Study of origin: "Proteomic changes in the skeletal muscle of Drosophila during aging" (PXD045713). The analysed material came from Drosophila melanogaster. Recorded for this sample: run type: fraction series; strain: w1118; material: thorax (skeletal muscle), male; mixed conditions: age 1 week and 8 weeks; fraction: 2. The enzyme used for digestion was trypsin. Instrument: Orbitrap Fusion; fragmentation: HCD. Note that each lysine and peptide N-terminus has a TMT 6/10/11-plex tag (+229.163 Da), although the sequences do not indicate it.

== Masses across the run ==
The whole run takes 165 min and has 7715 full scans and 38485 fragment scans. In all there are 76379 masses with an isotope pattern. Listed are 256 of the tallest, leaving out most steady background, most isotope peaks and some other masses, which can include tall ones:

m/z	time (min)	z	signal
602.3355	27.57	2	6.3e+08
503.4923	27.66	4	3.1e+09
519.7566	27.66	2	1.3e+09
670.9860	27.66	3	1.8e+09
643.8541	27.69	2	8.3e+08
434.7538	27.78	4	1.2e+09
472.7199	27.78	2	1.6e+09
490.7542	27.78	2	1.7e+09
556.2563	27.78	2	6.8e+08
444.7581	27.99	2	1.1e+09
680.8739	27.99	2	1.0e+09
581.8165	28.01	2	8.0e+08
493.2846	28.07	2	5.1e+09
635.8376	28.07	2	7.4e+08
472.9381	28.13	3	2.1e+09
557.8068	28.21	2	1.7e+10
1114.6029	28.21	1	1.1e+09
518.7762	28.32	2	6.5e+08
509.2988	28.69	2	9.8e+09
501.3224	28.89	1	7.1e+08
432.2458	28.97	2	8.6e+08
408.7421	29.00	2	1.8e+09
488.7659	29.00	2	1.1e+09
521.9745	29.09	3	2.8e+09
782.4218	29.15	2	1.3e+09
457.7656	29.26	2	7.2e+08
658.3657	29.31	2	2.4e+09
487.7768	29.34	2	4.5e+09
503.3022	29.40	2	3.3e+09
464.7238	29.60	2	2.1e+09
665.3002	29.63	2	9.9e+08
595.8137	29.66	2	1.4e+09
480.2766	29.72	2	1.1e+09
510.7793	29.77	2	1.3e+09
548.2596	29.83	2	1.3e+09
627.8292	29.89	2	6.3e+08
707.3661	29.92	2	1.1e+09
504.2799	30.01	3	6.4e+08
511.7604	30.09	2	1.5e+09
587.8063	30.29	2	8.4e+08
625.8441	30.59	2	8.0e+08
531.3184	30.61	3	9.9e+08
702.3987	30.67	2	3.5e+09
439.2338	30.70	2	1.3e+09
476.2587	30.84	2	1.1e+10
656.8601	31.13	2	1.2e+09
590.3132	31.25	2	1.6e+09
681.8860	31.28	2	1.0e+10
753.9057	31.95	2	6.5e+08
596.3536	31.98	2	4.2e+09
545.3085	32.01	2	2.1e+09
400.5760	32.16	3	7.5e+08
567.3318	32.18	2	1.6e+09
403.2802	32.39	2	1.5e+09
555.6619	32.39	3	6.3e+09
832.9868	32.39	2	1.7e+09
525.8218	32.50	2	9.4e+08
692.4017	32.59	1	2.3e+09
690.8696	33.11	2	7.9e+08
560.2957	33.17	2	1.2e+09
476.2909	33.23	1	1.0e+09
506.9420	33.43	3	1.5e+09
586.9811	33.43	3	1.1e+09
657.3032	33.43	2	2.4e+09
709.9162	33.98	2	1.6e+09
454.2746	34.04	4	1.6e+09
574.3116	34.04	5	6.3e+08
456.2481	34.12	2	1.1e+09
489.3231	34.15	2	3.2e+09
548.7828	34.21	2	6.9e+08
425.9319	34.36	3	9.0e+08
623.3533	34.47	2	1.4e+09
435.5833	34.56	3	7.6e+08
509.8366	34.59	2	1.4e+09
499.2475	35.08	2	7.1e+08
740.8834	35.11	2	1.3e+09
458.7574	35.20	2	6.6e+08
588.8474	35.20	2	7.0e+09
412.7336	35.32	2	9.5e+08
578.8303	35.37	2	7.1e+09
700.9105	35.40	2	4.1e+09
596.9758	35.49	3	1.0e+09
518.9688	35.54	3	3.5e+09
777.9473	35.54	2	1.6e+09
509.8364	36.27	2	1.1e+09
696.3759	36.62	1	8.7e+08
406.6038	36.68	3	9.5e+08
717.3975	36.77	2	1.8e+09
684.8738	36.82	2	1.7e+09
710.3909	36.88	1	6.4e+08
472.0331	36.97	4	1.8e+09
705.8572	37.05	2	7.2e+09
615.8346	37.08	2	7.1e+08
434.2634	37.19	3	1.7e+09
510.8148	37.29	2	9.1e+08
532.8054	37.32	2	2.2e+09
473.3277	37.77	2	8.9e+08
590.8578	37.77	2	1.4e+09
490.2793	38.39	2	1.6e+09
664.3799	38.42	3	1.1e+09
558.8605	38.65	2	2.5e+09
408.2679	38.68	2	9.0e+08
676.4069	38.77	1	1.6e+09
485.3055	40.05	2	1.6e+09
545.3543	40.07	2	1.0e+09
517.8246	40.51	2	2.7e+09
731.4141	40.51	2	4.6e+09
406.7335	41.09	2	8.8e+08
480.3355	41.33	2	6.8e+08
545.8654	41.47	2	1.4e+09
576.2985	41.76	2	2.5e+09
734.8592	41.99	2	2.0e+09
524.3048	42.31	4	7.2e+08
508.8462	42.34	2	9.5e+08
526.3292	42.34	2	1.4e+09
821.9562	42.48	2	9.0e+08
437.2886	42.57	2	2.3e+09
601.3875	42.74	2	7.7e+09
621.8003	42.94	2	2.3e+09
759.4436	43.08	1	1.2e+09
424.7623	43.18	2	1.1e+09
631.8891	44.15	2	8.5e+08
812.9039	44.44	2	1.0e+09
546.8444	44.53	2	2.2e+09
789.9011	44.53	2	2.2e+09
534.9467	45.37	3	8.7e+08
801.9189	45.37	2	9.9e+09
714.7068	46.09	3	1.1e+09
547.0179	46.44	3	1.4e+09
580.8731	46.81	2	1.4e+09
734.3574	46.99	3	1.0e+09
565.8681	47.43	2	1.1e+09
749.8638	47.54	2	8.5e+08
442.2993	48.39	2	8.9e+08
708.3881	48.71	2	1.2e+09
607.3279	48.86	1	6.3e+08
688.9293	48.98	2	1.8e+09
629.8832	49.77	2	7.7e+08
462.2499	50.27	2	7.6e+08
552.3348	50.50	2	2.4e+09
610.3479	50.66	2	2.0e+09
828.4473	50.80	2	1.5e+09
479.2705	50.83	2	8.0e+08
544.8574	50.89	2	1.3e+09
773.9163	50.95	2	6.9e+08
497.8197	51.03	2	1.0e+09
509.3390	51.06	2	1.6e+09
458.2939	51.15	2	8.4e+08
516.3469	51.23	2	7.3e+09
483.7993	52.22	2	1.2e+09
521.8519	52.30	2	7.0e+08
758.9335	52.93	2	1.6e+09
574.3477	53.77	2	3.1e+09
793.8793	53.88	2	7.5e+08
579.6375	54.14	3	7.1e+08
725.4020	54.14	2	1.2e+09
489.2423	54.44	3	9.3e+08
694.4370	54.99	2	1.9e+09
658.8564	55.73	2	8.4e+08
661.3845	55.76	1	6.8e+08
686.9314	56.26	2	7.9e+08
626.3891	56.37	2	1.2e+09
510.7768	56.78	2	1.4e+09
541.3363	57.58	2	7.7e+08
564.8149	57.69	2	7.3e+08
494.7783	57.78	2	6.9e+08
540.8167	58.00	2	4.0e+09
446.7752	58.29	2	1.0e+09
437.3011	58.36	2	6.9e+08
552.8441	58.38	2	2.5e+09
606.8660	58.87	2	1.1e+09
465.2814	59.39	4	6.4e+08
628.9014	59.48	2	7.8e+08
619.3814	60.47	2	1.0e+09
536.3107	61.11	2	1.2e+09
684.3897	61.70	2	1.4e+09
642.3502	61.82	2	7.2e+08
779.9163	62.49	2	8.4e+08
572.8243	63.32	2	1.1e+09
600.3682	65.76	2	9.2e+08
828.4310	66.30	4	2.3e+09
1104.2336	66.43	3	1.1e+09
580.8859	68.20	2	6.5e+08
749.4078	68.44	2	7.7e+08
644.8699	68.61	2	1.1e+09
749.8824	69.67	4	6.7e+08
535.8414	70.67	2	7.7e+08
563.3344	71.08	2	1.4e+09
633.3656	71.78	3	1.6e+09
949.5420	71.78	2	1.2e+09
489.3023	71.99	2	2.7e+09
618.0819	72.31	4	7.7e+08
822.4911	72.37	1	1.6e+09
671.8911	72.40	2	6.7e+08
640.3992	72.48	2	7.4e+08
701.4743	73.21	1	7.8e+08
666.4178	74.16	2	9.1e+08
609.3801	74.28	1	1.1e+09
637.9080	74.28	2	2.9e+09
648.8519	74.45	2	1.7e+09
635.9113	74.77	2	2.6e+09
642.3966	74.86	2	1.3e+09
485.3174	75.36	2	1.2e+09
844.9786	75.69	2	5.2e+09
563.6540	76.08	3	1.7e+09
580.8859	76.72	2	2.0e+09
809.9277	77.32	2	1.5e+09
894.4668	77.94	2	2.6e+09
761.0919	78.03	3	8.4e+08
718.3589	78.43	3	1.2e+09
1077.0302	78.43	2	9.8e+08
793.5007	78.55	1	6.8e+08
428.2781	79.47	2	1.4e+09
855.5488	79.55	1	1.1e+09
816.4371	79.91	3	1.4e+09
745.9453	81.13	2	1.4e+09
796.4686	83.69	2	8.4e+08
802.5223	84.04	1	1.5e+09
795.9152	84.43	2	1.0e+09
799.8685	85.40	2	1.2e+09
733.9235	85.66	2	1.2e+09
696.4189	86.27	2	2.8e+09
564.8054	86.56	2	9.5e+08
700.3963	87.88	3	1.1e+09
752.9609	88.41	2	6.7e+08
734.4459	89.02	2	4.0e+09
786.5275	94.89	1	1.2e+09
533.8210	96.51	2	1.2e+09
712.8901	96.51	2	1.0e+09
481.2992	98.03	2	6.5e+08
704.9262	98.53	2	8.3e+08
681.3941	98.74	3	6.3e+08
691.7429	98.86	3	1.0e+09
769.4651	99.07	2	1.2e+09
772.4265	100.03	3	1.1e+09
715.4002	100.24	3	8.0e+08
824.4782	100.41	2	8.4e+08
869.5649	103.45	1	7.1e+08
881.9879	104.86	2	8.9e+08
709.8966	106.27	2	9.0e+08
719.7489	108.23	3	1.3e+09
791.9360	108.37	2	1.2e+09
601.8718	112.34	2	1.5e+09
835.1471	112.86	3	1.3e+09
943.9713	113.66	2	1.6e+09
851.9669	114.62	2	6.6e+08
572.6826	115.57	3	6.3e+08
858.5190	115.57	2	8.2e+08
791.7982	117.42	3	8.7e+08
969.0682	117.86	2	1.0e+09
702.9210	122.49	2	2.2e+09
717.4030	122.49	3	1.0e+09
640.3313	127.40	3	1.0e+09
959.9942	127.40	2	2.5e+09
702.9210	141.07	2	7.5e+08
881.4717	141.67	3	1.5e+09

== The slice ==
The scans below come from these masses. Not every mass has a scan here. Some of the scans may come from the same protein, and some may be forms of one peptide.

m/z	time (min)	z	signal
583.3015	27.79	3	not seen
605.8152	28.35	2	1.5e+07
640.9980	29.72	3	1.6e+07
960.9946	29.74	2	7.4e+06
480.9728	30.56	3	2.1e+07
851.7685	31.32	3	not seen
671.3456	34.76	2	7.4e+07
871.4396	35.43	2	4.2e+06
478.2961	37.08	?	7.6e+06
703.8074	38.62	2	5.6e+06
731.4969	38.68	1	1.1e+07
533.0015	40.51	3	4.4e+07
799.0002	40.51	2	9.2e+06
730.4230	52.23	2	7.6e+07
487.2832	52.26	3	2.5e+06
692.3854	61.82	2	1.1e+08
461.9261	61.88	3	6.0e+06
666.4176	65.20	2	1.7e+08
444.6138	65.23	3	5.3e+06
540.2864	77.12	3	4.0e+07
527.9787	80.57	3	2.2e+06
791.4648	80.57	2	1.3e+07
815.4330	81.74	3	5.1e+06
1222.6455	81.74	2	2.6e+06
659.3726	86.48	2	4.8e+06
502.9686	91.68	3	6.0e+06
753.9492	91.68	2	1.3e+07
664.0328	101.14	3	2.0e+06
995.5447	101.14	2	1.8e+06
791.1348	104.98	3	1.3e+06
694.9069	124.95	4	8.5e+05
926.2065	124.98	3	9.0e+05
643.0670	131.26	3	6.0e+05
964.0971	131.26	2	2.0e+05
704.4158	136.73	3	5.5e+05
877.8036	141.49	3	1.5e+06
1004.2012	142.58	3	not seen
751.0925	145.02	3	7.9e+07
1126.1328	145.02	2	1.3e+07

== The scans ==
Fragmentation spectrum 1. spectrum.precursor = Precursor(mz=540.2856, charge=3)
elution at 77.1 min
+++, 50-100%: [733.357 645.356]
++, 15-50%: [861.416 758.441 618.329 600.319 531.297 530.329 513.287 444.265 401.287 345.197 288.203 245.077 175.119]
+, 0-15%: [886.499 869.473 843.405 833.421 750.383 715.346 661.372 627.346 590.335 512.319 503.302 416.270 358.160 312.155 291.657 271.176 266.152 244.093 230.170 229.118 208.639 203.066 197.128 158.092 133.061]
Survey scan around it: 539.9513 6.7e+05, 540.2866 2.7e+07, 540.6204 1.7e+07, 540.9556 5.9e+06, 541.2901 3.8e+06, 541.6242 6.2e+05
Matches:
1. DVSSDQLDEILR | 99%
Assignments: y1 175.12, y2 288.20, y3 401.29, y4 530.33, y5 645.36, y6 758.44, y7 886.50, b1 345.20, b2 444.27, b3 531.30, b4 618.33, b5 733.36, b6 861.42, y1-NH3 158.09, y2-NH3 271.18, y4-H2O 512.32, y5-H2O 627.35, y7-NH3 869.47, b3-H2O 513.29, b4-H2O 600.32, b5-H2O 715.35, b6-H2O 843.41, a2 416.27, a3 503.30, a4 590.34, a6 833.42, internal SD 203.07, internal LD 229.12, internal DQ 244.09, internal DE 245.08, internal LDE 358.16, cleaved tag 230.17

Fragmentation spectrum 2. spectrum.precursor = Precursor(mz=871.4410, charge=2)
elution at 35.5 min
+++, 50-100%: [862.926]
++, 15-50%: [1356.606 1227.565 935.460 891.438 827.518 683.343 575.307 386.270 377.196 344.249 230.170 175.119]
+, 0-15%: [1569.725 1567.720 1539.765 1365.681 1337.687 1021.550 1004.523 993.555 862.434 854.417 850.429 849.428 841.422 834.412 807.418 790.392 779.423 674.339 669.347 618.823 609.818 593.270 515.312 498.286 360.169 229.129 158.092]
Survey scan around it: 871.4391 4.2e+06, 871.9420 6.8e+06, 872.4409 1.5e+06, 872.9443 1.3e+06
Matches:
1. REYETLQSEMAR | 99%
Assignments: y1 175.12, y3 377.20, y5 593.27, y7 834.41, y8 935.46, y10 1227.57, y11 1356.61, b1 386.27, b2 515.31, b4 807.42, b6 1021.55, b7++ 575.31, b8++ 618.82, b9 1365.68, b9++ 683.34, y1-NH3 158.09, y2-NH3 229.13, y3-NH3 360.17, b2-NH3 498.29, b4-NH3 790.39, b5-NH3 891.44, b6-NH3 1004.52, b8-H2O++ 609.82, b9-H2O++ 674.34, a4 779.42, a6 993.56, a9 1337.69, p-H2O++ 862.43, p-NH3++ 862.93, cleaved tag 230.17

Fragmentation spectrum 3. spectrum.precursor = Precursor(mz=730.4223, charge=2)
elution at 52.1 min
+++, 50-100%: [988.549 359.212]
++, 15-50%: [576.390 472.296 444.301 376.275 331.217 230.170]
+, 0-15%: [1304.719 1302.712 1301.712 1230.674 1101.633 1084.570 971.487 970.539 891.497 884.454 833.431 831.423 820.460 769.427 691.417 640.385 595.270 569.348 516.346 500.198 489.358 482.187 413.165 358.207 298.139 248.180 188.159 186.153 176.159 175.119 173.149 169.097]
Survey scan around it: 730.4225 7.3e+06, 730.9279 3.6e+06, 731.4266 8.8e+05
Matches:
1. EIPAEDSIK | 99%
Assignments: y1 376.28, y2 489.36, y3 576.39, y4 691.42, y5 820.46, y6 891.50, y7 988.55, y8 1101.63, b1 359.21, b2 472.30, b3 569.35, b4 640.39, b5 769.43, b6 884.45, b7 971.49, b8 1084.57, y7-H2O 970.54, a1 331.22, a2 444.30, internal PA 169.10, internal PAE 298.14, internal PAED 413.17, internal PAEDS 500.20, cleaved tag 230.17

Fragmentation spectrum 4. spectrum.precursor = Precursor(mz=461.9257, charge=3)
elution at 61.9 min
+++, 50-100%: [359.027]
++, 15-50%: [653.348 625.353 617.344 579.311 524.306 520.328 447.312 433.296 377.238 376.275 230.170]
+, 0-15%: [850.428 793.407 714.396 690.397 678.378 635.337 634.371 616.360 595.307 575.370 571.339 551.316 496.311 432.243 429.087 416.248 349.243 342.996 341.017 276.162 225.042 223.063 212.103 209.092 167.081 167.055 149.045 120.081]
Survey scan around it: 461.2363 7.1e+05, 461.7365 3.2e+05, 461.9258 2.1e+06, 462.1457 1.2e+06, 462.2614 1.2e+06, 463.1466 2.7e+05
Matches:
1. FFEPNSGK | 99%
Assignments: y1 376.28, y2 433.30, y3 520.33, y4 634.37, b1 377.24, b2 524.31, b3 653.35, y4-H2O 616.36, y4-NH3 617.34, y5-NH3 714.40, b3-H2O 635.34, a1 349.24, a2 496.31, a3 625.35, internal PN 212.10, immonium F 120.08, cleaved tag 230.17

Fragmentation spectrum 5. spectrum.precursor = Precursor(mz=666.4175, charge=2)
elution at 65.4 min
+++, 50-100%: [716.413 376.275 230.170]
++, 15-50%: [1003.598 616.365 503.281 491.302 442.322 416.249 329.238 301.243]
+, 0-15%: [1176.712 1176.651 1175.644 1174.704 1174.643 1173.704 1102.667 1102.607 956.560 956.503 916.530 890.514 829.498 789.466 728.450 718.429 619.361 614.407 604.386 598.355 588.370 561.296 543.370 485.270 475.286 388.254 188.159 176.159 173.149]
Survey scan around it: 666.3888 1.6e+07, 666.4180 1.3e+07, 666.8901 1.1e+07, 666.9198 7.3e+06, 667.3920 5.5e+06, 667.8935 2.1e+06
Matches:
1. VLTANLDK | 99%
Assignments: y1 376.28, y2 491.30, y3 604.39, y4 718.43, y5 789.47, y6 890.51, y7 1003.60, b1 329.24, b2 442.32, b3 543.37, b4 614.41, b5 728.45, b7 956.56, a1 301.24, cleaved tag 230.17
Another precursor seems to contribute: WSLPQDK, 2+, precursor 666.39. Ions: b2 503.28, b3 616.37, y3 619.36, y4 716.41, y5 829.50, y6 916.53, b6 956.50

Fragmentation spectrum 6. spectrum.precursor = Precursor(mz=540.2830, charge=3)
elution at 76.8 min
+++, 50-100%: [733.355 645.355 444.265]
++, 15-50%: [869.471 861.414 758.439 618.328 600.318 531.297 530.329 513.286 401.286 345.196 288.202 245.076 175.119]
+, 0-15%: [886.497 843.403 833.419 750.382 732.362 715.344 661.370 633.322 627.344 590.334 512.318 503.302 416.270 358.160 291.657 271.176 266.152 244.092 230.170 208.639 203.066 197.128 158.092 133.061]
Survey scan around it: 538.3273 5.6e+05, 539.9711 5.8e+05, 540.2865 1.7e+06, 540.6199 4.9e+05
Same precursor as scan 1 and at about the same time. Shared peaks include that scan's b6, y1, y2, y3, y4, y5, y6 and y7.
Matches:
1. DVSSDQLDEILR | 90%
Assignments: y1 175.12, y2 288.20, y3 401.29, y4 530.33, y5 645.36, y6 758.44, y7 886.50, b1 345.20, b2 444.27, b3 531.30, b4 618.33, b5 733.36, b6 861.41, y1-NH3 158.09, y2-NH3 271.18, y4-H2O 512.32, y5-H2O 627.34, y7-NH3 869.47, b3-H2O 513.29, b4-H2O 600.32, b5-H2O 715.34, b6-H2O 843.40, a2 416.27, a3 503.30, a4 590.33, a6 833.42, internal SD 203.07, internal DQ 244.09, internal DE 245.08, internal LDE 358.16, cleaved tag 230.17

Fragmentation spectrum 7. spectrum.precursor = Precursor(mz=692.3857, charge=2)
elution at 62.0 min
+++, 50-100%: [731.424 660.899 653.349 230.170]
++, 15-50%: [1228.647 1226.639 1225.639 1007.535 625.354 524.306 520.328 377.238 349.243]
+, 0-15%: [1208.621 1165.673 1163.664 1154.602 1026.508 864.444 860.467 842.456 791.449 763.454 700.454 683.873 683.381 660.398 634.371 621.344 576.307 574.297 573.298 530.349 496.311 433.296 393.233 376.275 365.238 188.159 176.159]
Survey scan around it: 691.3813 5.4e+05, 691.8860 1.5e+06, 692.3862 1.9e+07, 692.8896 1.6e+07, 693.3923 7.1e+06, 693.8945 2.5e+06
The same neutral mass as scan 4, at another charge and at about the same time. The peaks in common include scan 4's b1, b2, b3, y1, y2, y3 and y4.
Matches:
1. FFEPNSGK | 99%
Assignments: y1 376.28, y2 433.30, y3 520.33, y4 634.37, y5 731.42, y6 860.47, y7 1007.54, b1 377.24, b2 524.31, b3 653.35, b5 864.44, y6-H2O 842.46, a1 349.24, a2 496.31, a3 625.35, p-H2O++ 683.38, p-NH3++ 683.87, cleaved tag 230.17

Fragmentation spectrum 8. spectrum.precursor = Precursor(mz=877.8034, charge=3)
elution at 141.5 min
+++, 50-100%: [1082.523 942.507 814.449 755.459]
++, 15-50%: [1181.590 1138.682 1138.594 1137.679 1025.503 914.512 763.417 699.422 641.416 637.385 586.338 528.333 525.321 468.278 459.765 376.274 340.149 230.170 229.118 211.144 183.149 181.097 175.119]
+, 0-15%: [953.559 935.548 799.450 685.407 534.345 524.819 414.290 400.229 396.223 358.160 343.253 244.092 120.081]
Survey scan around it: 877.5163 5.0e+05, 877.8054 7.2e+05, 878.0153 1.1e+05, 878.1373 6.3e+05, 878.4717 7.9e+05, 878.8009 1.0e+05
Matches:
1. IGGEIDQPIANLVGPSFSLFGDR | 90%
Assignments: y1 175.12, y9 1025.50, y10 1082.52, y11 1181.59, b1 343.25, b4 586.34, b5 699.42, b6 814.45, b7 942.51, a7 914.51, internal GGE 244.09, internal EID-H2O 340.15, internal EID 358.16, internal PIAN 396.22, immonium F 120.08, cleaved tag 230.17

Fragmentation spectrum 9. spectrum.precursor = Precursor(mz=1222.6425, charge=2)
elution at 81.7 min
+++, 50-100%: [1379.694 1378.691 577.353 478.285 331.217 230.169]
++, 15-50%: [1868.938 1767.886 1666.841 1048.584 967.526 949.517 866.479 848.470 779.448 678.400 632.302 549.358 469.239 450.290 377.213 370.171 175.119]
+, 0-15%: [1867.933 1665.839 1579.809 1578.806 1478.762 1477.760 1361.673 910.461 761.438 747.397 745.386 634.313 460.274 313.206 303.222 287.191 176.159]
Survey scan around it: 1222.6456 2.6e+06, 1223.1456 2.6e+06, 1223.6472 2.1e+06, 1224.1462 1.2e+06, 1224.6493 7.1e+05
Matches:
1. TFVTTSTVPGSQVYIQETTR | 99%
Assignments: y1 175.12, y3 377.21, y5 634.31, y6 747.40, y7 910.46, y12 1378.69, y13 1477.76, y14 1578.81, y15 1665.84, y17 1867.93, b1 331.22, b2 478.29, b3 577.35, b4 678.40, b5 779.45, b6 866.48, b7 967.53, y12-NH3 1361.67, b2-H2O 460.27, b5-H2O 761.44, b6-H2O 848.47, b7-H2O 949.52, b8-H2O 1048.58, a1 303.22, a2 450.29, a3 549.36, internal PGSQ 370.17, internal PGSQV 469.24, internal PGSQVY 632.30, cleaved tag 230.17, y12 iso1 1379.69, y13 iso1 1478.76, y14 iso1 1579.81, y15 iso1 1666.84, y17 iso1 1868.94

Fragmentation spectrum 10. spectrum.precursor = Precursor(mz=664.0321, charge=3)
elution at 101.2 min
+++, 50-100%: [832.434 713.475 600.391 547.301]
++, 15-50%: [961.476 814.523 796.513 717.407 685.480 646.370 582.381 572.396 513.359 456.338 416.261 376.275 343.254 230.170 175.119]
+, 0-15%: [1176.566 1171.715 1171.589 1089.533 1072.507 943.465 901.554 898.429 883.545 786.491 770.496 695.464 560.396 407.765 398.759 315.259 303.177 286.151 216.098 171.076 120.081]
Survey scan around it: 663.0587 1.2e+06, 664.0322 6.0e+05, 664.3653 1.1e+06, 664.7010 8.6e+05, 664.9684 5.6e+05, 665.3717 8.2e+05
Matches:
1. LLGSLTSQEDAVMLQR | 99%
Assignments: y1 175.12, y2 303.18, y3 416.26, y4 547.30, y5 646.37, y6 717.41, y7 832.43, y8 961.48, y9 1089.53, y10 1176.57, b1 343.25, b2 456.34, b3 513.36, b4 600.39, b5 713.48, b6 814.52, b7 901.55, y2-NH3 286.15, y8-H2O 943.47, y9-NH3 1072.51, b4-H2O 582.38, b5-H2O 695.46, b6-H2O 796.51, b7-H2O 883.55, a1 315.26, a4 572.40, a5 685.48, internal SQ 216.10, cleaved tag 230.17

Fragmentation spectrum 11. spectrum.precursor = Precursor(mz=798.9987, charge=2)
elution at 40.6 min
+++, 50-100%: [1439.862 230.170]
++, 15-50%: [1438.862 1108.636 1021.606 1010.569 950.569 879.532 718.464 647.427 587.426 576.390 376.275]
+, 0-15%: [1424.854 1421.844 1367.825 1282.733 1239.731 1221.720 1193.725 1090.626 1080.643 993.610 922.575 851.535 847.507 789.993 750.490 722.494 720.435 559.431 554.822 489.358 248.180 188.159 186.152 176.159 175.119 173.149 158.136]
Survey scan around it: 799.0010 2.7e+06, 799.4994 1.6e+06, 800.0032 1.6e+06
Matches:
1. KYEAASLK | 99%
Assignments: y1 376.28, y2 489.36, y3 576.39, y4 647.43, y5 718.46, y6 847.51, y7 1010.57, b1 587.43, b2 750.49, b3 879.53, b4 950.57, b5 1021.61, b6 1108.64, b6++ 554.82, b7 1221.72, b6-H2O 1090.63, a1 559.43, a2 722.49, a3 851.54, a4 922.58, a5 993.61, a6 1080.64, a7 1193.73, p-H2O++ 789.99, cleaved tag 230.17

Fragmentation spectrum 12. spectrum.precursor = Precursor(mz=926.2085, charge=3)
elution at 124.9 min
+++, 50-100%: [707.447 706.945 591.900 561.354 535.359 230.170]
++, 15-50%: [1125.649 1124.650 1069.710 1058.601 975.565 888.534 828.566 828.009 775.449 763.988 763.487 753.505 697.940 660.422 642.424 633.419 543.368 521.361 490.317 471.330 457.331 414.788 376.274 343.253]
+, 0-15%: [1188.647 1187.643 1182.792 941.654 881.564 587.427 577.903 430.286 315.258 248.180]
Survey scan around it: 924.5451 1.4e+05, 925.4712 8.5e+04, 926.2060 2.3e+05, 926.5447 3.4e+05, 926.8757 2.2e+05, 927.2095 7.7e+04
Matches:
1. KLQIQITELEM(+15.99)SLDVANK | 99%
Assignments: y1 376.27, y2 490.32, y3 561.35, y4 660.42, y5 775.45, y6 888.53, y7 975.57, b1 587.43, b3 828.57, b3++ 414.79, b4 941.65, b4++ 471.33, b5 1069.71, b5++ 535.36, b6 1182.79, b6++ 591.90, b7++ 642.42, b8++ 706.95, b9++ 763.49, b10++ 828.01, y8-CH4SO 1058.60, y9-CH4SO 1187.64, b7-H2O++ 633.42, b8-H2O++ 697.94, cleaved tag 230.17, b8++ iso1 707.45, b9++ iso1 763.99, y9-CH4SO iso1 1188.65

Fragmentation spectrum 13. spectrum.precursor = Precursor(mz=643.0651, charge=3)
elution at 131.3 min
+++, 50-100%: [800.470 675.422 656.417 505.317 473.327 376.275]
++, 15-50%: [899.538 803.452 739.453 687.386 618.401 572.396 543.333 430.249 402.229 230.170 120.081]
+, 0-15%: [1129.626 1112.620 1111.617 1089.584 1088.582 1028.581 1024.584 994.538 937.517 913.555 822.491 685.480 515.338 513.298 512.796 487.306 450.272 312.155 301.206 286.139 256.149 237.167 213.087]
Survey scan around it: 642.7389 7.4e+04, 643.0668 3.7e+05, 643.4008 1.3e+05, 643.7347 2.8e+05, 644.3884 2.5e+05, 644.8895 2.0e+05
Matches:
1. ALTGDLVETLIVPK | 99%
Assignments: y1 376.28, y2 473.33, y2++ 237.17, y3 572.40, y4 685.48, b1 301.21, b3 515.34, b5 687.39, b6 800.47, b7 899.54, b8 1028.58, b9 1129.63, b9-H2O 1111.62, internal GDL 286.14, cleaved tag 230.17, b9-H2O iso1 1112.62

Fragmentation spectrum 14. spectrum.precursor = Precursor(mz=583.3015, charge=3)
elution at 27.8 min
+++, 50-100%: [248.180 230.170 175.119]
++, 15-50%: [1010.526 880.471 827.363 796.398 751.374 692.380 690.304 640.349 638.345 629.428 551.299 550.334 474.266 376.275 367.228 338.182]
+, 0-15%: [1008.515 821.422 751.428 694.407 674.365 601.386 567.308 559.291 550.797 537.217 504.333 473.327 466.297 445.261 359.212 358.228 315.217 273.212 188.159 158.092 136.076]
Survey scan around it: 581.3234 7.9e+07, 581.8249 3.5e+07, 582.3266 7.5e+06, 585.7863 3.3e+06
Matches:
1. HVVEQVHEEQER | 90%
Assignments: y1 175.12, y5 690.30, y6 827.36, b1 367.23, b2 466.30, b4 694.41, y1-NH3 158.09, cleaved tag 230.17

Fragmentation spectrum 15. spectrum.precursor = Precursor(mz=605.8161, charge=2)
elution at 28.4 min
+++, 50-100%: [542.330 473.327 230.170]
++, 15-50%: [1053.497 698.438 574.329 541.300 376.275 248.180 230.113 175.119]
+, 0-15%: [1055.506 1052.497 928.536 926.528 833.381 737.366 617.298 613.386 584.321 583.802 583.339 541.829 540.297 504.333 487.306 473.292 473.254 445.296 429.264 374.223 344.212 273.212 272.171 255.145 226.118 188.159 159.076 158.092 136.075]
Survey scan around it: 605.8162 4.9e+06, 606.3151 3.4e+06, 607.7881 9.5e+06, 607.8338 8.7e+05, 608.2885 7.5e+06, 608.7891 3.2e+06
Matches:
1. NEYTTTPR | 75%
Assignments: y1 175.12, y2 272.17, b1 344.21, b2 473.25, b4 737.37, y1-NH3 158.09, y2-NH3 255.15, immonium Y 136.08, cleaved tag 230.17

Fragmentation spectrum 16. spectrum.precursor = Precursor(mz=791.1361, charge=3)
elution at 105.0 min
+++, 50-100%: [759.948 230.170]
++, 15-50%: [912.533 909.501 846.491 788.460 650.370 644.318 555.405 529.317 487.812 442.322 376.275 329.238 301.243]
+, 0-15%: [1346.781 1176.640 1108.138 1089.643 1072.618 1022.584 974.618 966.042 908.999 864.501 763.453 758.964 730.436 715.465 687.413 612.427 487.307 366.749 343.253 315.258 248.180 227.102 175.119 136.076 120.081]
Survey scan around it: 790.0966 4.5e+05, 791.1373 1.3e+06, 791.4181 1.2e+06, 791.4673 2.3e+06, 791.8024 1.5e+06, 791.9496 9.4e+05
Matches:
1. VLIGGQDISAVDLESLRK | 99%
Assignments: y1 376.28, y4++ 366.75, y6 974.62, y6++ 487.81, y7 1089.64, y10 1346.78, y11++ 730.44, y15++ 909.00, b1 329.24, b2 442.32, b3 555.41, b4 612.43, b7 912.53, y4-NH3 715.47, y7-NH3 1072.62, a1 301.24, cleaved tag 230.17

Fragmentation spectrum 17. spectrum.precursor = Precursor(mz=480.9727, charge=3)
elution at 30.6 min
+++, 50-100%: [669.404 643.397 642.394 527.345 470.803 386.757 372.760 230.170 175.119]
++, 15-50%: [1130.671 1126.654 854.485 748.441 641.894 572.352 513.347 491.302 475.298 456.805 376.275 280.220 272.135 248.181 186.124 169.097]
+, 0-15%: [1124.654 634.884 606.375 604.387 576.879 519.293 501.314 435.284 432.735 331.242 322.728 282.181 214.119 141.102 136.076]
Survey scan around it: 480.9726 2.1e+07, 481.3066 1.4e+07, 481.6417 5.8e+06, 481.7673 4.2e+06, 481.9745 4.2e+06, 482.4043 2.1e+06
Matches:
1. KGQPALVNR | 99%
Assignments: y1 175.12, y4 501.31, y5 572.35, y6 669.40, y8 854.49, b2++ 322.73, b3++ 386.76, b4++ 435.28, b5++ 470.80, b6++ 527.35, b7++ 576.88, y2-NH3 272.14, p-NH3+++ 475.30, internal PAL 282.18, cleaved tag 230.17

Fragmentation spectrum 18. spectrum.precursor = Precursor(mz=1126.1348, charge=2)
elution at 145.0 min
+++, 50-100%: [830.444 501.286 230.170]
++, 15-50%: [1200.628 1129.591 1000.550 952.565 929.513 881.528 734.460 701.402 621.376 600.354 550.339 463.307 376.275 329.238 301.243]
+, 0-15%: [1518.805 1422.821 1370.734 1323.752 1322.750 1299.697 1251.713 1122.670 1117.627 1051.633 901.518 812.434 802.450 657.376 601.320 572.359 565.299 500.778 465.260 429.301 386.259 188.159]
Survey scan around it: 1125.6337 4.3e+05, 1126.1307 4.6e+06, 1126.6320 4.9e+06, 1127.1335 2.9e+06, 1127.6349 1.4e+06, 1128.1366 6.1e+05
Matches:
1. VGDVTEVAEAVAFLASSK | 99%
Assignments: y1 376.28, y2 463.31, y3 550.34, y4 621.38, y5 734.46, y6 881.53, y7 952.57, y8 1051.63, y9 1122.67, y10 1251.71, y11 1322.75, b1 329.24, b2 386.26, b3 501.29, b4 600.35, b5 701.40, b6 830.44, b7 929.51, b8 1000.55, b9 1129.59, b10 1200.63, b11 1299.70, b12 1370.73, b6-H2O 812.43, a1 301.24, a4 572.36, a6 802.45, a7 901.52, p-NH3++ 1117.63, cleaved tag 230.17, y11 iso1 1323.75

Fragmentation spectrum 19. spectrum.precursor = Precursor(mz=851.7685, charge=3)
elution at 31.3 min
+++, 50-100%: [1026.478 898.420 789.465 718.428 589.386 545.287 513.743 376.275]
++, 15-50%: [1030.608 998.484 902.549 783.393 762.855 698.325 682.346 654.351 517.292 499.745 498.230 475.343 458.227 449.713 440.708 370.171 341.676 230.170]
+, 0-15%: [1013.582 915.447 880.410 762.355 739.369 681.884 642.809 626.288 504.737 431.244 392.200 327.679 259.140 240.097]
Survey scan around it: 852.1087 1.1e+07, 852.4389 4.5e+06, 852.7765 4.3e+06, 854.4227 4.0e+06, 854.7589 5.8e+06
Matches:
1. SNNHTDQPSGQQQLAENVK | 99%
Assignments: y1 376.28, y2 475.34, y3 589.39, y4 718.43, y5 789.47, y6 902.55, y7 1030.61, b2 431.24, b3 545.29, b4 682.35, b4++ 341.68, b5 783.39, b5++ 392.20, b6 898.42, b6++ 449.71, b7 1026.48, b7++ 513.74, b11++ 698.33, b12++ 762.36, y7-NH3 1013.58, b6-H2O 880.41, b6-H2O++ 440.71, b7-H2O++ 504.74, a3 517.29, a4 654.35, a7 998.48, internal QPSG 370.17, internal PSGQQ 498.23, internal PSGQQQ 626.29, cleaved tag 230.17, b12++ iso1 762.86

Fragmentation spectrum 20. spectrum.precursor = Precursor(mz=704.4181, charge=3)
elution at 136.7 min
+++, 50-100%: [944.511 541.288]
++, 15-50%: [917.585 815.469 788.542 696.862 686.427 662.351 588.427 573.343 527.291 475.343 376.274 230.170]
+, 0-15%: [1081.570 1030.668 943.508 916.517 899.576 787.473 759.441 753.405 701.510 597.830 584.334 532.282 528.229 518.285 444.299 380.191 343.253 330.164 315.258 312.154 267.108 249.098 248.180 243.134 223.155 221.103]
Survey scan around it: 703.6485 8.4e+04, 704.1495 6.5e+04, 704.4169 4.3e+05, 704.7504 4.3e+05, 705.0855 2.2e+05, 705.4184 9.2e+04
Matches:
1. ITELEEHIESLIVK | 99%
Assignments: y1 376.27, y2 475.34, y3 588.43, y4 701.51, y5 788.54, y6 917.59, y7 1030.67, b1 343.25, b2 444.30, b3 573.34, b4 686.43, b5 815.47, b6 944.51, b7 1081.57, b7++ 541.29, b8++ 597.83, b9++ 662.35, y6-H2O 899.58, b7-H2O++ 532.28, b10-H2O++ 696.86, b11-H2O++ 753.41, a1 315.26, a5 787.47, a6 916.52, internal EL 243.13, internal EH-H2O 249.10, internal EH 267.11, internal IES-H2O 312.15, internal IES 330.16, internal EHI 380.19, cleaved tag 230.17

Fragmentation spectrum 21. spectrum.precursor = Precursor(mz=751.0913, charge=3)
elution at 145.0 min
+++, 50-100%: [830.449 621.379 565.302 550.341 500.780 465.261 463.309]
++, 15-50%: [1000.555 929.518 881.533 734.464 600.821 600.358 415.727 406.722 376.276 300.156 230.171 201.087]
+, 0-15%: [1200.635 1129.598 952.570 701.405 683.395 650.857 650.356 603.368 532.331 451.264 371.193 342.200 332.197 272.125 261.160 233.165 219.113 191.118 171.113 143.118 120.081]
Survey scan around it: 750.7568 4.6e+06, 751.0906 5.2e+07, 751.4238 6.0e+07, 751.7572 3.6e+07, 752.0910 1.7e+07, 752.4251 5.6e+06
The same neutral mass as scan 18, in a different charge state and at about the same time. Recurring here: scan 18's b10, y1, y2, y3, y4, y5, y6 and y7.
Matches:
1. VGDVTEVAEAVAFLASSK | 99%
Assignments: y1 376.28, y2 463.31, y3 550.34, y4 621.38, y5 734.46, y6 881.53, y7 952.57, b4 600.36, b5 701.41, b6 830.45, b7 929.52, b8 1000.56, b9 1129.60, b10 1200.64, y3-H2O 532.33, y4-H2O 603.37, b5-H2O 683.40, internal VA-CO 143.12, internal VA 171.11, internal AF-CO 191.12, internal AE 201.09, internal AF 219.11, internal FL-CO 233.17, internal FL 261.16, internal GDV 272.13, internal EVA 300.16, internal AFL 332.20, internal VAEA 371.19, immonium F 120.08, cleaved tag 230.17

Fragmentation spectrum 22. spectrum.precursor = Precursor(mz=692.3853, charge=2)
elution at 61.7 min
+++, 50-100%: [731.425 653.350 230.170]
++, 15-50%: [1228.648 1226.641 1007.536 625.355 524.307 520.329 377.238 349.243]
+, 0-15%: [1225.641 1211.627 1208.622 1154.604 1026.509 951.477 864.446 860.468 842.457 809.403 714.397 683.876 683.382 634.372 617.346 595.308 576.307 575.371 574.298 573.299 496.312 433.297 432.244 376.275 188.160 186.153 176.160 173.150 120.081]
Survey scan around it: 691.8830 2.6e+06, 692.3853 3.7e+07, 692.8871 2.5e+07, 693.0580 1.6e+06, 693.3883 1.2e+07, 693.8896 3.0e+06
Same neutral mass as scan 4, at another charge and at about the same time. Shared peaks include scan 4's b1, b2, b3, y1, y2, y3 and y4.
Matches:
1. FFEPNSGK | 99%
Assignments: y1 376.28, y2 433.30, y3 520.33, y4 634.37, y5 731.43, y6 860.47, y7 1007.54, b1 377.24, b2 524.31, b3 653.35, b5 864.45, b6 951.48, y4-NH3 617.35, y5-NH3 714.40, y6-H2O 842.46, a1 349.24, a2 496.31, a3 625.36, p-H2O++ 683.38, p-NH3++ 683.88, immonium F 120.08, cleaved tag 230.17

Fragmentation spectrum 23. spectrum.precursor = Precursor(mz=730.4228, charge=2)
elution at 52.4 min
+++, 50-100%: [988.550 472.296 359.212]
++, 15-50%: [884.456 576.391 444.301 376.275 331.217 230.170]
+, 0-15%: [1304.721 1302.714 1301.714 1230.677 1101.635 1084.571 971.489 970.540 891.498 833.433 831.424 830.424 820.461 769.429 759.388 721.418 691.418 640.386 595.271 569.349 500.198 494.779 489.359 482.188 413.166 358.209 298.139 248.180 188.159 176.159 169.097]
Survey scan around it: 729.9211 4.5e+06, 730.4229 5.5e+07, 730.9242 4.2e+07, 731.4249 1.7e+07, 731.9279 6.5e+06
The same precursor as scan 3 and at about the same time. Shared peaks include scan 3's y1, y2, y3, y4, y5, y6, y7 and y8.
Matches:
1. EIPAEDSIK | 99%
Assignments: y1 376.28, y2 489.36, y3 576.39, y4 691.42, y5 820.46, y6 891.50, y7 988.55, y7++ 494.78, y8 1101.64, b1 359.21, b2 472.30, b3 569.35, b4 640.39, b5 769.43, b6 884.46, b7 971.49, b8 1084.57, y7-H2O 970.54, a1 331.22, a2 444.30, p-H2O++ 721.42, internal PA 169.10, internal PAE 298.14, internal PAED 413.17, internal PAEDS 500.20, cleaved tag 230.17

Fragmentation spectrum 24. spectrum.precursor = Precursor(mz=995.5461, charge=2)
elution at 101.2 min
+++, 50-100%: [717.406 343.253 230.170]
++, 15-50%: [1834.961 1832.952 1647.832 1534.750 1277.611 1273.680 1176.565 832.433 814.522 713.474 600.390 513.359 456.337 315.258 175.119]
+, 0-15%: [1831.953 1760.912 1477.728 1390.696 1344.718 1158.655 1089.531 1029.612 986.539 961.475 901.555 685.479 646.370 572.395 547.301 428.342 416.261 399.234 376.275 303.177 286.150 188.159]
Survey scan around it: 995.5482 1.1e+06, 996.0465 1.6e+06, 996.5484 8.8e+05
The same neutral mass as scan 10, at another charge and at about the same time. The peaks in common include scan 10's y3, y4, y5, y6, y7, y8, y9 and y10.
Matches:
1. LLGSLTSQEDAVMLQR | 99%
Assignments: y1 175.12, y2 303.18, y3 416.26, y4 547.30, y5 646.37, y6 717.41, y7 832.43, y8 961.48, y9 1089.53, y10 1176.57, y11 1277.61, y12 1390.70, y13 1477.73, y14 1534.75, y15 1647.83, b1 343.25, b2 456.34, b3 513.36, b4 600.39, b5 713.47, b6 814.52, b7 901.56, b8 1029.61, b9 1158.66, b10 1273.68, b11 1344.72, y2-NH3 286.15, y3-NH3 399.23, a1 315.26, a2 428.34, a4 572.40, a5 685.48, p-H2O++ 986.54, cleaved tag 230.17

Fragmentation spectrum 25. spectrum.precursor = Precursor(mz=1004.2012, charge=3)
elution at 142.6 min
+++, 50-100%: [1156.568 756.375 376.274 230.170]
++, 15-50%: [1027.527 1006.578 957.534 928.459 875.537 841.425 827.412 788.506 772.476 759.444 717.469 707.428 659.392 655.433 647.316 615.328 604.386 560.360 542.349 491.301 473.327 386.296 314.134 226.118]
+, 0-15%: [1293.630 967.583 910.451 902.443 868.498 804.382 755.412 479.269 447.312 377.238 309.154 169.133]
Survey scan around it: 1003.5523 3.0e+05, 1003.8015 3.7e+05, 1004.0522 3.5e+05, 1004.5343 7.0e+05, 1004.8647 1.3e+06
Matches:
1. FTYDATVEHPSELTALMSALIDK | 99%
Assignments: y1 376.27, y2 491.30, y3 604.39, y4 717.47, y5 788.51, y6 875.54, y7 1006.58, b1 377.24, b4 756.38, b5 827.41, b6 928.46, b7 1027.53, b8 1156.57, b9 1293.63, b9++ 647.32, b6-H2O 910.45, internal PSE 314.13, cleaved tag 230.17

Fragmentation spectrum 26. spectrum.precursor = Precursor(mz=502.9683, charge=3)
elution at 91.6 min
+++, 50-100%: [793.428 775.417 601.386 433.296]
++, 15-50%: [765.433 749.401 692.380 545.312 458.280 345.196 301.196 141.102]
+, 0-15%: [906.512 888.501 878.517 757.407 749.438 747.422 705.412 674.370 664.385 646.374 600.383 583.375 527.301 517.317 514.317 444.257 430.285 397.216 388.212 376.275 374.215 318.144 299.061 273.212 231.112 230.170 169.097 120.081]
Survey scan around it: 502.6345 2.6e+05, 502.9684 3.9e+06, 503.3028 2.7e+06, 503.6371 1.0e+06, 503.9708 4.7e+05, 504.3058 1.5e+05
Matches:
1. DLSFTIPAGK | 99%
Assignments: y1 376.28, y2 433.30, y4 601.39, y4++ 301.20, b1 345.20, b2 458.28, b3 545.31, b4 692.38, b5 793.43, b6 906.51, y4-H2O 583.38, b3-H2O 527.30, b4-H2O 674.37, b5-H2O 775.42, b6-H2O 888.50, a2 430.29, a3 517.32, a4 664.39, a5 765.43, a6 878.52, internal PA-CO 141.10, internal PA 169.10, immonium F 120.08, cleaved tag 230.17

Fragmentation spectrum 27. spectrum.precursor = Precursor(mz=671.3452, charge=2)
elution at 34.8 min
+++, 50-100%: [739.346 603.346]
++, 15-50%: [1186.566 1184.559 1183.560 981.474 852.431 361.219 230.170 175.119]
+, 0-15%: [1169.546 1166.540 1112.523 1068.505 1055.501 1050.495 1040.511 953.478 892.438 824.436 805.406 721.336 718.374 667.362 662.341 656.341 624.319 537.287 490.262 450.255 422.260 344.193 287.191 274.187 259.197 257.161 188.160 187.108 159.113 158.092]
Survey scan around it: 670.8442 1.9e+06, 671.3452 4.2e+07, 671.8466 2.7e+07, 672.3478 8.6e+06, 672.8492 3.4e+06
Matches:
1. GYSSDIESVR | 99%
Assignments: y1 175.12, y2 274.19, y3 361.22, y4 490.26, y5 603.35, y6 718.37, y7 805.41, y8 892.44, y9 1055.50, b1 287.19, b2 450.26, b3 537.29, b4 624.32, b5 739.35, b6 852.43, b7 981.47, b8 1068.51, y1-NH3 158.09, y2-NH3 257.16, y3-NH3 344.19, b5-H2O 721.34, b8-H2O 1050.50, a1 259.20, a2 422.26, a6 824.44, a7 953.48, a8 1040.51, p-H2O++ 662.34, internal SV-CO 159.11, internal SV 187.11, cleaved tag 230.17

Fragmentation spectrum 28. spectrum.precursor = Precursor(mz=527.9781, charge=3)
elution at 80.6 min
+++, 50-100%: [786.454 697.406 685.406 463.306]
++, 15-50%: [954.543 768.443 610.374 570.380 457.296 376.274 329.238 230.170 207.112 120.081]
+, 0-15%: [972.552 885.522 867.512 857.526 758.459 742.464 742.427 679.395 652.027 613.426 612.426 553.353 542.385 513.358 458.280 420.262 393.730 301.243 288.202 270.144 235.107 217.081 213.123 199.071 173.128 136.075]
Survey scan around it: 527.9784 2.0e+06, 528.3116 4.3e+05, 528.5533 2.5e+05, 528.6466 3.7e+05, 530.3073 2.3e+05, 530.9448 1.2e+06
Matches:
1. VQLDTVSFSK | 99%
Assignments: y1 376.27, y2 463.31, y3 610.37, y4 697.41, b1 329.24, b2 457.30, b3 570.38, b4 685.41, b5 786.45, b6 885.52, b7 972.55, y4-H2O 679.40, b3-NH3 553.35, b5-H2O 768.44, b6-H2O 867.51, b7-H2O 954.54, a1 301.24, a3 542.39, a5 758.46, a6 857.53, internal DT-H2O 199.07, internal SF-CO 207.11, internal DT 217.08, internal SF 235.11, immonium F 120.08, cleaved tag 230.17

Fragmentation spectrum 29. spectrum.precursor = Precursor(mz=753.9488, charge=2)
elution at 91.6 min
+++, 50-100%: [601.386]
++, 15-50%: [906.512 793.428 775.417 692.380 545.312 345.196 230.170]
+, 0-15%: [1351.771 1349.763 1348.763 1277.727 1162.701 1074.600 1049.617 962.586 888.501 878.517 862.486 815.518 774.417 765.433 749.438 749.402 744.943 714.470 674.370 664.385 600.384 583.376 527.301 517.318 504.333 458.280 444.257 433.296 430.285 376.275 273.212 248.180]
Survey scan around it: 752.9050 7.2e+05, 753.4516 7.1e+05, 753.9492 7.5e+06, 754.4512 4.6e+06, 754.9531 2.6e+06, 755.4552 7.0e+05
The same neutral mass as scan 26, in a different charge state and at about the same time. Shared peaks include scan 26's b2, b3, b4, b5, b6, y1, y2 and y4.
Matches:
1. DLSFTIPAGK | 99%
Assignments: y1 376.28, y2 433.30, y3 504.33, y4 601.39, y5 714.47, y6 815.52, y7 962.59, y8 1049.62, y9 1162.70, b1 345.20, b2 458.28, b3 545.31, b4 692.38, b5 793.43, b6 906.51, b8 1074.60, y4-H2O 583.38, b3-H2O 527.30, b4-H2O 674.37, b5-H2O 775.42, b6-H2O 888.50, a2 430.29, a3 517.32, a4 664.39, a5 765.43, a6 878.52, p-H2O++ 744.94, cleaved tag 230.17

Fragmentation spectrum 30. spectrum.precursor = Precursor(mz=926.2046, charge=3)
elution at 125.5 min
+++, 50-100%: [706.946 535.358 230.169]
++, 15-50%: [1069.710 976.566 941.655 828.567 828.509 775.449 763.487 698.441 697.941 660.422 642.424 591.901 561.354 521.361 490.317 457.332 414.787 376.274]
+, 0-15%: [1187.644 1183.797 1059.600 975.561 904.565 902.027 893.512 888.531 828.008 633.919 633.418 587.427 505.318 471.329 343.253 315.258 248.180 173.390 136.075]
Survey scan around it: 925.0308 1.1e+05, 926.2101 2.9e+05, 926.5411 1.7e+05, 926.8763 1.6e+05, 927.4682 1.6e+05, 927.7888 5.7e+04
Same precursor as scan 12. The peaks in common include scan 12's b10++, y1, y2, y3, y4, y5, y6 and y7.
Matches:
1. KLQIQITELEM(+15.99)SLDVANK | 99%
Assignments: y1 376.27, y2 490.32, y3 561.35, y4 660.42, y5 775.45, y6 888.53, y7 975.56, b1 587.43, b3 828.57, b3++ 414.79, b4 941.66, b4++ 471.33, b5 1069.71, b5++ 535.36, b6++ 591.90, b7++ 642.42, b8++ 706.95, b9++ 763.49, b10++ 828.01, y9-CH4SO 1187.64, b7-H2O++ 633.42, b8-H2O++ 697.94, cleaved tag 230.17, b8-H2O++ iso1 698.44, b10++ iso1 828.51

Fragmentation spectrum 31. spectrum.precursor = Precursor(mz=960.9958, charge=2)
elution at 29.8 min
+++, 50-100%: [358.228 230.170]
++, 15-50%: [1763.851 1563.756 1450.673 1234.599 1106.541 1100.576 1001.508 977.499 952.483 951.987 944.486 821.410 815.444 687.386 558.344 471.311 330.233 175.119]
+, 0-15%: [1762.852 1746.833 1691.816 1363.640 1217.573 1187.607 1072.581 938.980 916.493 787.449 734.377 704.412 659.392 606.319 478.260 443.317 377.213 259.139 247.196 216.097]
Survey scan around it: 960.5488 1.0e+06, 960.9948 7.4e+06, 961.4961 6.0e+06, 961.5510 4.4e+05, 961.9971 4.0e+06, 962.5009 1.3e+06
Matches:
1. QLSEQEGVSQQTTTR | 99%
Assignments: y1 175.12, y3 377.21, y4 478.26, y5 606.32, y6 734.38, y7 821.41, y9 977.50, y10 1106.54, y11 1234.60, y12 1363.64, y13 1450.67, y14 1563.76, b1 358.23, b2 471.31, b3 558.34, b4 687.39, b5 815.44, b6 944.49, b7 1001.51, b8 1100.58, b9 1187.61, y2-NH3 259.14, y11-NH3 1217.57, a1 330.23, a2 443.32, a4 659.39, a5 787.45, a6 916.49, a8 1072.58, p-H2O++ 951.99, p-NH3++ 952.48, internal SQ 216.10, cleaved tag 230.17

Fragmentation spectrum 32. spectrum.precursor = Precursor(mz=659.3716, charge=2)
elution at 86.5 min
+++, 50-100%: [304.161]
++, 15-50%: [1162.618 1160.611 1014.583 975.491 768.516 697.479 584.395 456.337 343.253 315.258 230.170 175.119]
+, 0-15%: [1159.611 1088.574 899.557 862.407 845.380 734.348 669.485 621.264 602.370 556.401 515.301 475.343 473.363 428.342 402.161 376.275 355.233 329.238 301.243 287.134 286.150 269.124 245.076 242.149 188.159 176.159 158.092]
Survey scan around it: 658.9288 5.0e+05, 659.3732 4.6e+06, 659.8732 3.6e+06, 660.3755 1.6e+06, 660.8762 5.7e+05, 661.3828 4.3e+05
Matches:
1. LLQIAMDER | 99%
Assignments: y1 175.12, y2 304.16, y5 621.26, y6 734.35, y7 862.41, y8 975.49, b1 343.25, b2 456.34, b3 584.40, b4 697.48, b5 768.52, b6 899.56, b7 1014.58, y1-NH3 158.09, y2-H2O 286.15, y2-NH3 287.13, y3-NH3 402.16, y7-NH3 845.38, a1 315.26, a2 428.34, a3 556.40, a4 669.49, internal LQ 242.15, internal DE 245.08, internal LQI 355.23, cleaved tag 230.17

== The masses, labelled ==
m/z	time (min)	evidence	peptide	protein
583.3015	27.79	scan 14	HVVEQVHEEQER	Prm
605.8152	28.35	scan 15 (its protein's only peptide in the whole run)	NEYTTTPR (uncertain)	Eato, if the peptide is right (rests on one peptide)
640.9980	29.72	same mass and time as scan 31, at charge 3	QLSEQEGVSQQTTTR	Prm
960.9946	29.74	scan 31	QLSEQEGVSQQTTTR	Prm
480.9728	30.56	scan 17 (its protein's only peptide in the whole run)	KGQPALVNR	Marf (rests on one peptide)
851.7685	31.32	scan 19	SNNHTDQPSGQQQLAENVK	Fmr1
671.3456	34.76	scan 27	GYSSDIESVR	Fmr1
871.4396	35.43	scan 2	REYETLQSEMAR	Khc
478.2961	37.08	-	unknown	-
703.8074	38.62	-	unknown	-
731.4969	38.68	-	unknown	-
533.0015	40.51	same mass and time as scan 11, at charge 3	KYEAASLK	ABCB7
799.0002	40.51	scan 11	KYEAASLK	ABCB7
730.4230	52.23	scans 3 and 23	EIPAEDSIK	Khc
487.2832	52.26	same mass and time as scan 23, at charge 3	EIPAEDSIK	Khc
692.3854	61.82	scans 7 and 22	FFEPNSGK	ABCB7
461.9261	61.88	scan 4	FFEPNSGK	ABCB7
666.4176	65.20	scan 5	VLTANLDK	Leukotriene A(4) hydrolase (Q9VJ39)
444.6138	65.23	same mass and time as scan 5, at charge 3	VLTANLDK	Leukotriene A(4) hydrolase (Q9VJ39)
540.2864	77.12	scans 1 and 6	DVSSDQLDEILR	Atpalpha
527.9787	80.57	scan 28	VQLDTVSFSK	Prm
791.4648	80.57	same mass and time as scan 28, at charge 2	VQLDTVSFSK	Prm
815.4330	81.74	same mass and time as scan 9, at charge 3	TFVTTSTVPGSQVYIQETTR	Prm
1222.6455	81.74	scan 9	TFVTTSTVPGSQVYIQETTR	Prm
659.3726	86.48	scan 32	LLQIAMDER	Dys
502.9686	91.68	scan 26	DLSFTIPAGK	ABCB7
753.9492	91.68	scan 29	DLSFTIPAGK	ABCB7
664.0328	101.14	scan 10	LLGSLTSQEDAVMLQR	Dys
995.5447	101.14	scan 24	LLGSLTSQEDAVMLQR	Dys
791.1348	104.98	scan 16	VLIGGQDISAVDLESLRK	ABCB7
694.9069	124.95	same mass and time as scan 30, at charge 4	KLQIQITELEM(+15.99)SLDVANK	Prm
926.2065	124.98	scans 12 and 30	KLQIQITELEM(+15.99)SLDVANK	Prm
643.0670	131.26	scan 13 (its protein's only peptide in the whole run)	ALTGDLVETLIVPK	RE64534p (Q9VCH7) (rests on one peptide)
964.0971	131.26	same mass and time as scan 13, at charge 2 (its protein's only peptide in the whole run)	ALTGDLVETLIVPK	RE64534p (Q9VCH7) (rests on one peptide)
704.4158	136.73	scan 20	ITELEEHIESLIVK	Prm
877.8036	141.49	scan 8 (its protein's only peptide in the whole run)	IGGEIDQPIANLVGPSFSLFGDR	Dsk (rests on one peptide)
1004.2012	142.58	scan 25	FTYDATVEHPSELTALMSALIDK	Leukotriene A(4) hydrolase (Q9VJ39)
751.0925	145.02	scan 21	VGDVTEVAEAVAFLASSK	RH05486p (Q5BII6)
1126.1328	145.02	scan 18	VGDVTEVAEAVAFLASSK	RH05486p (Q5BII6)

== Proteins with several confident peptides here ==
- Scans 2, 3 and 23: 2 peptides of Kinesin heavy chain (Khc, P17210). These scans cover residues 6-14 and 481-492 of its 975 residues.
- Scans 4, 7, 11, 16, 22, 26 and 29: 4 peptides of Iron-sulfur clusters transporter ABCB7, mitochondrial (ABCB7, Q9W0C5). These scans cover residues 375-382, 503-512 and 534-559 of its 743 residues.
- Scans 5 and 25: 2 peptides of Leukotriene A(4) hydrolase (pepCG10602, Q9VJ39). These scans cover residues 117-124 and 230-252 of its 684 residues.
- Scans 9, 12, 14, 20, 28, 30 and 31: 6 peptides of Paramyosin, long form (Prm, P35415). These scans cover residues 225-234, 326-339, 547-564, 694-705, 811-825 and 856-875 of its 879 residues.
- Scans 10, 24 and 32: 2 peptides of Dystrophin, isoforms A/C/F/G/H (Dys, Q9VDW6). These scans cover residues 2536-2551 and 2805-2813 of its 3598 residues.
- Scans 19 and 27: 2 peptides of Fragile X messenger ribonucleoprotein 1 homolog (Fmr1, Q9NFU0). These scans cover residues 406-415 and 657-675 of its 684 residues.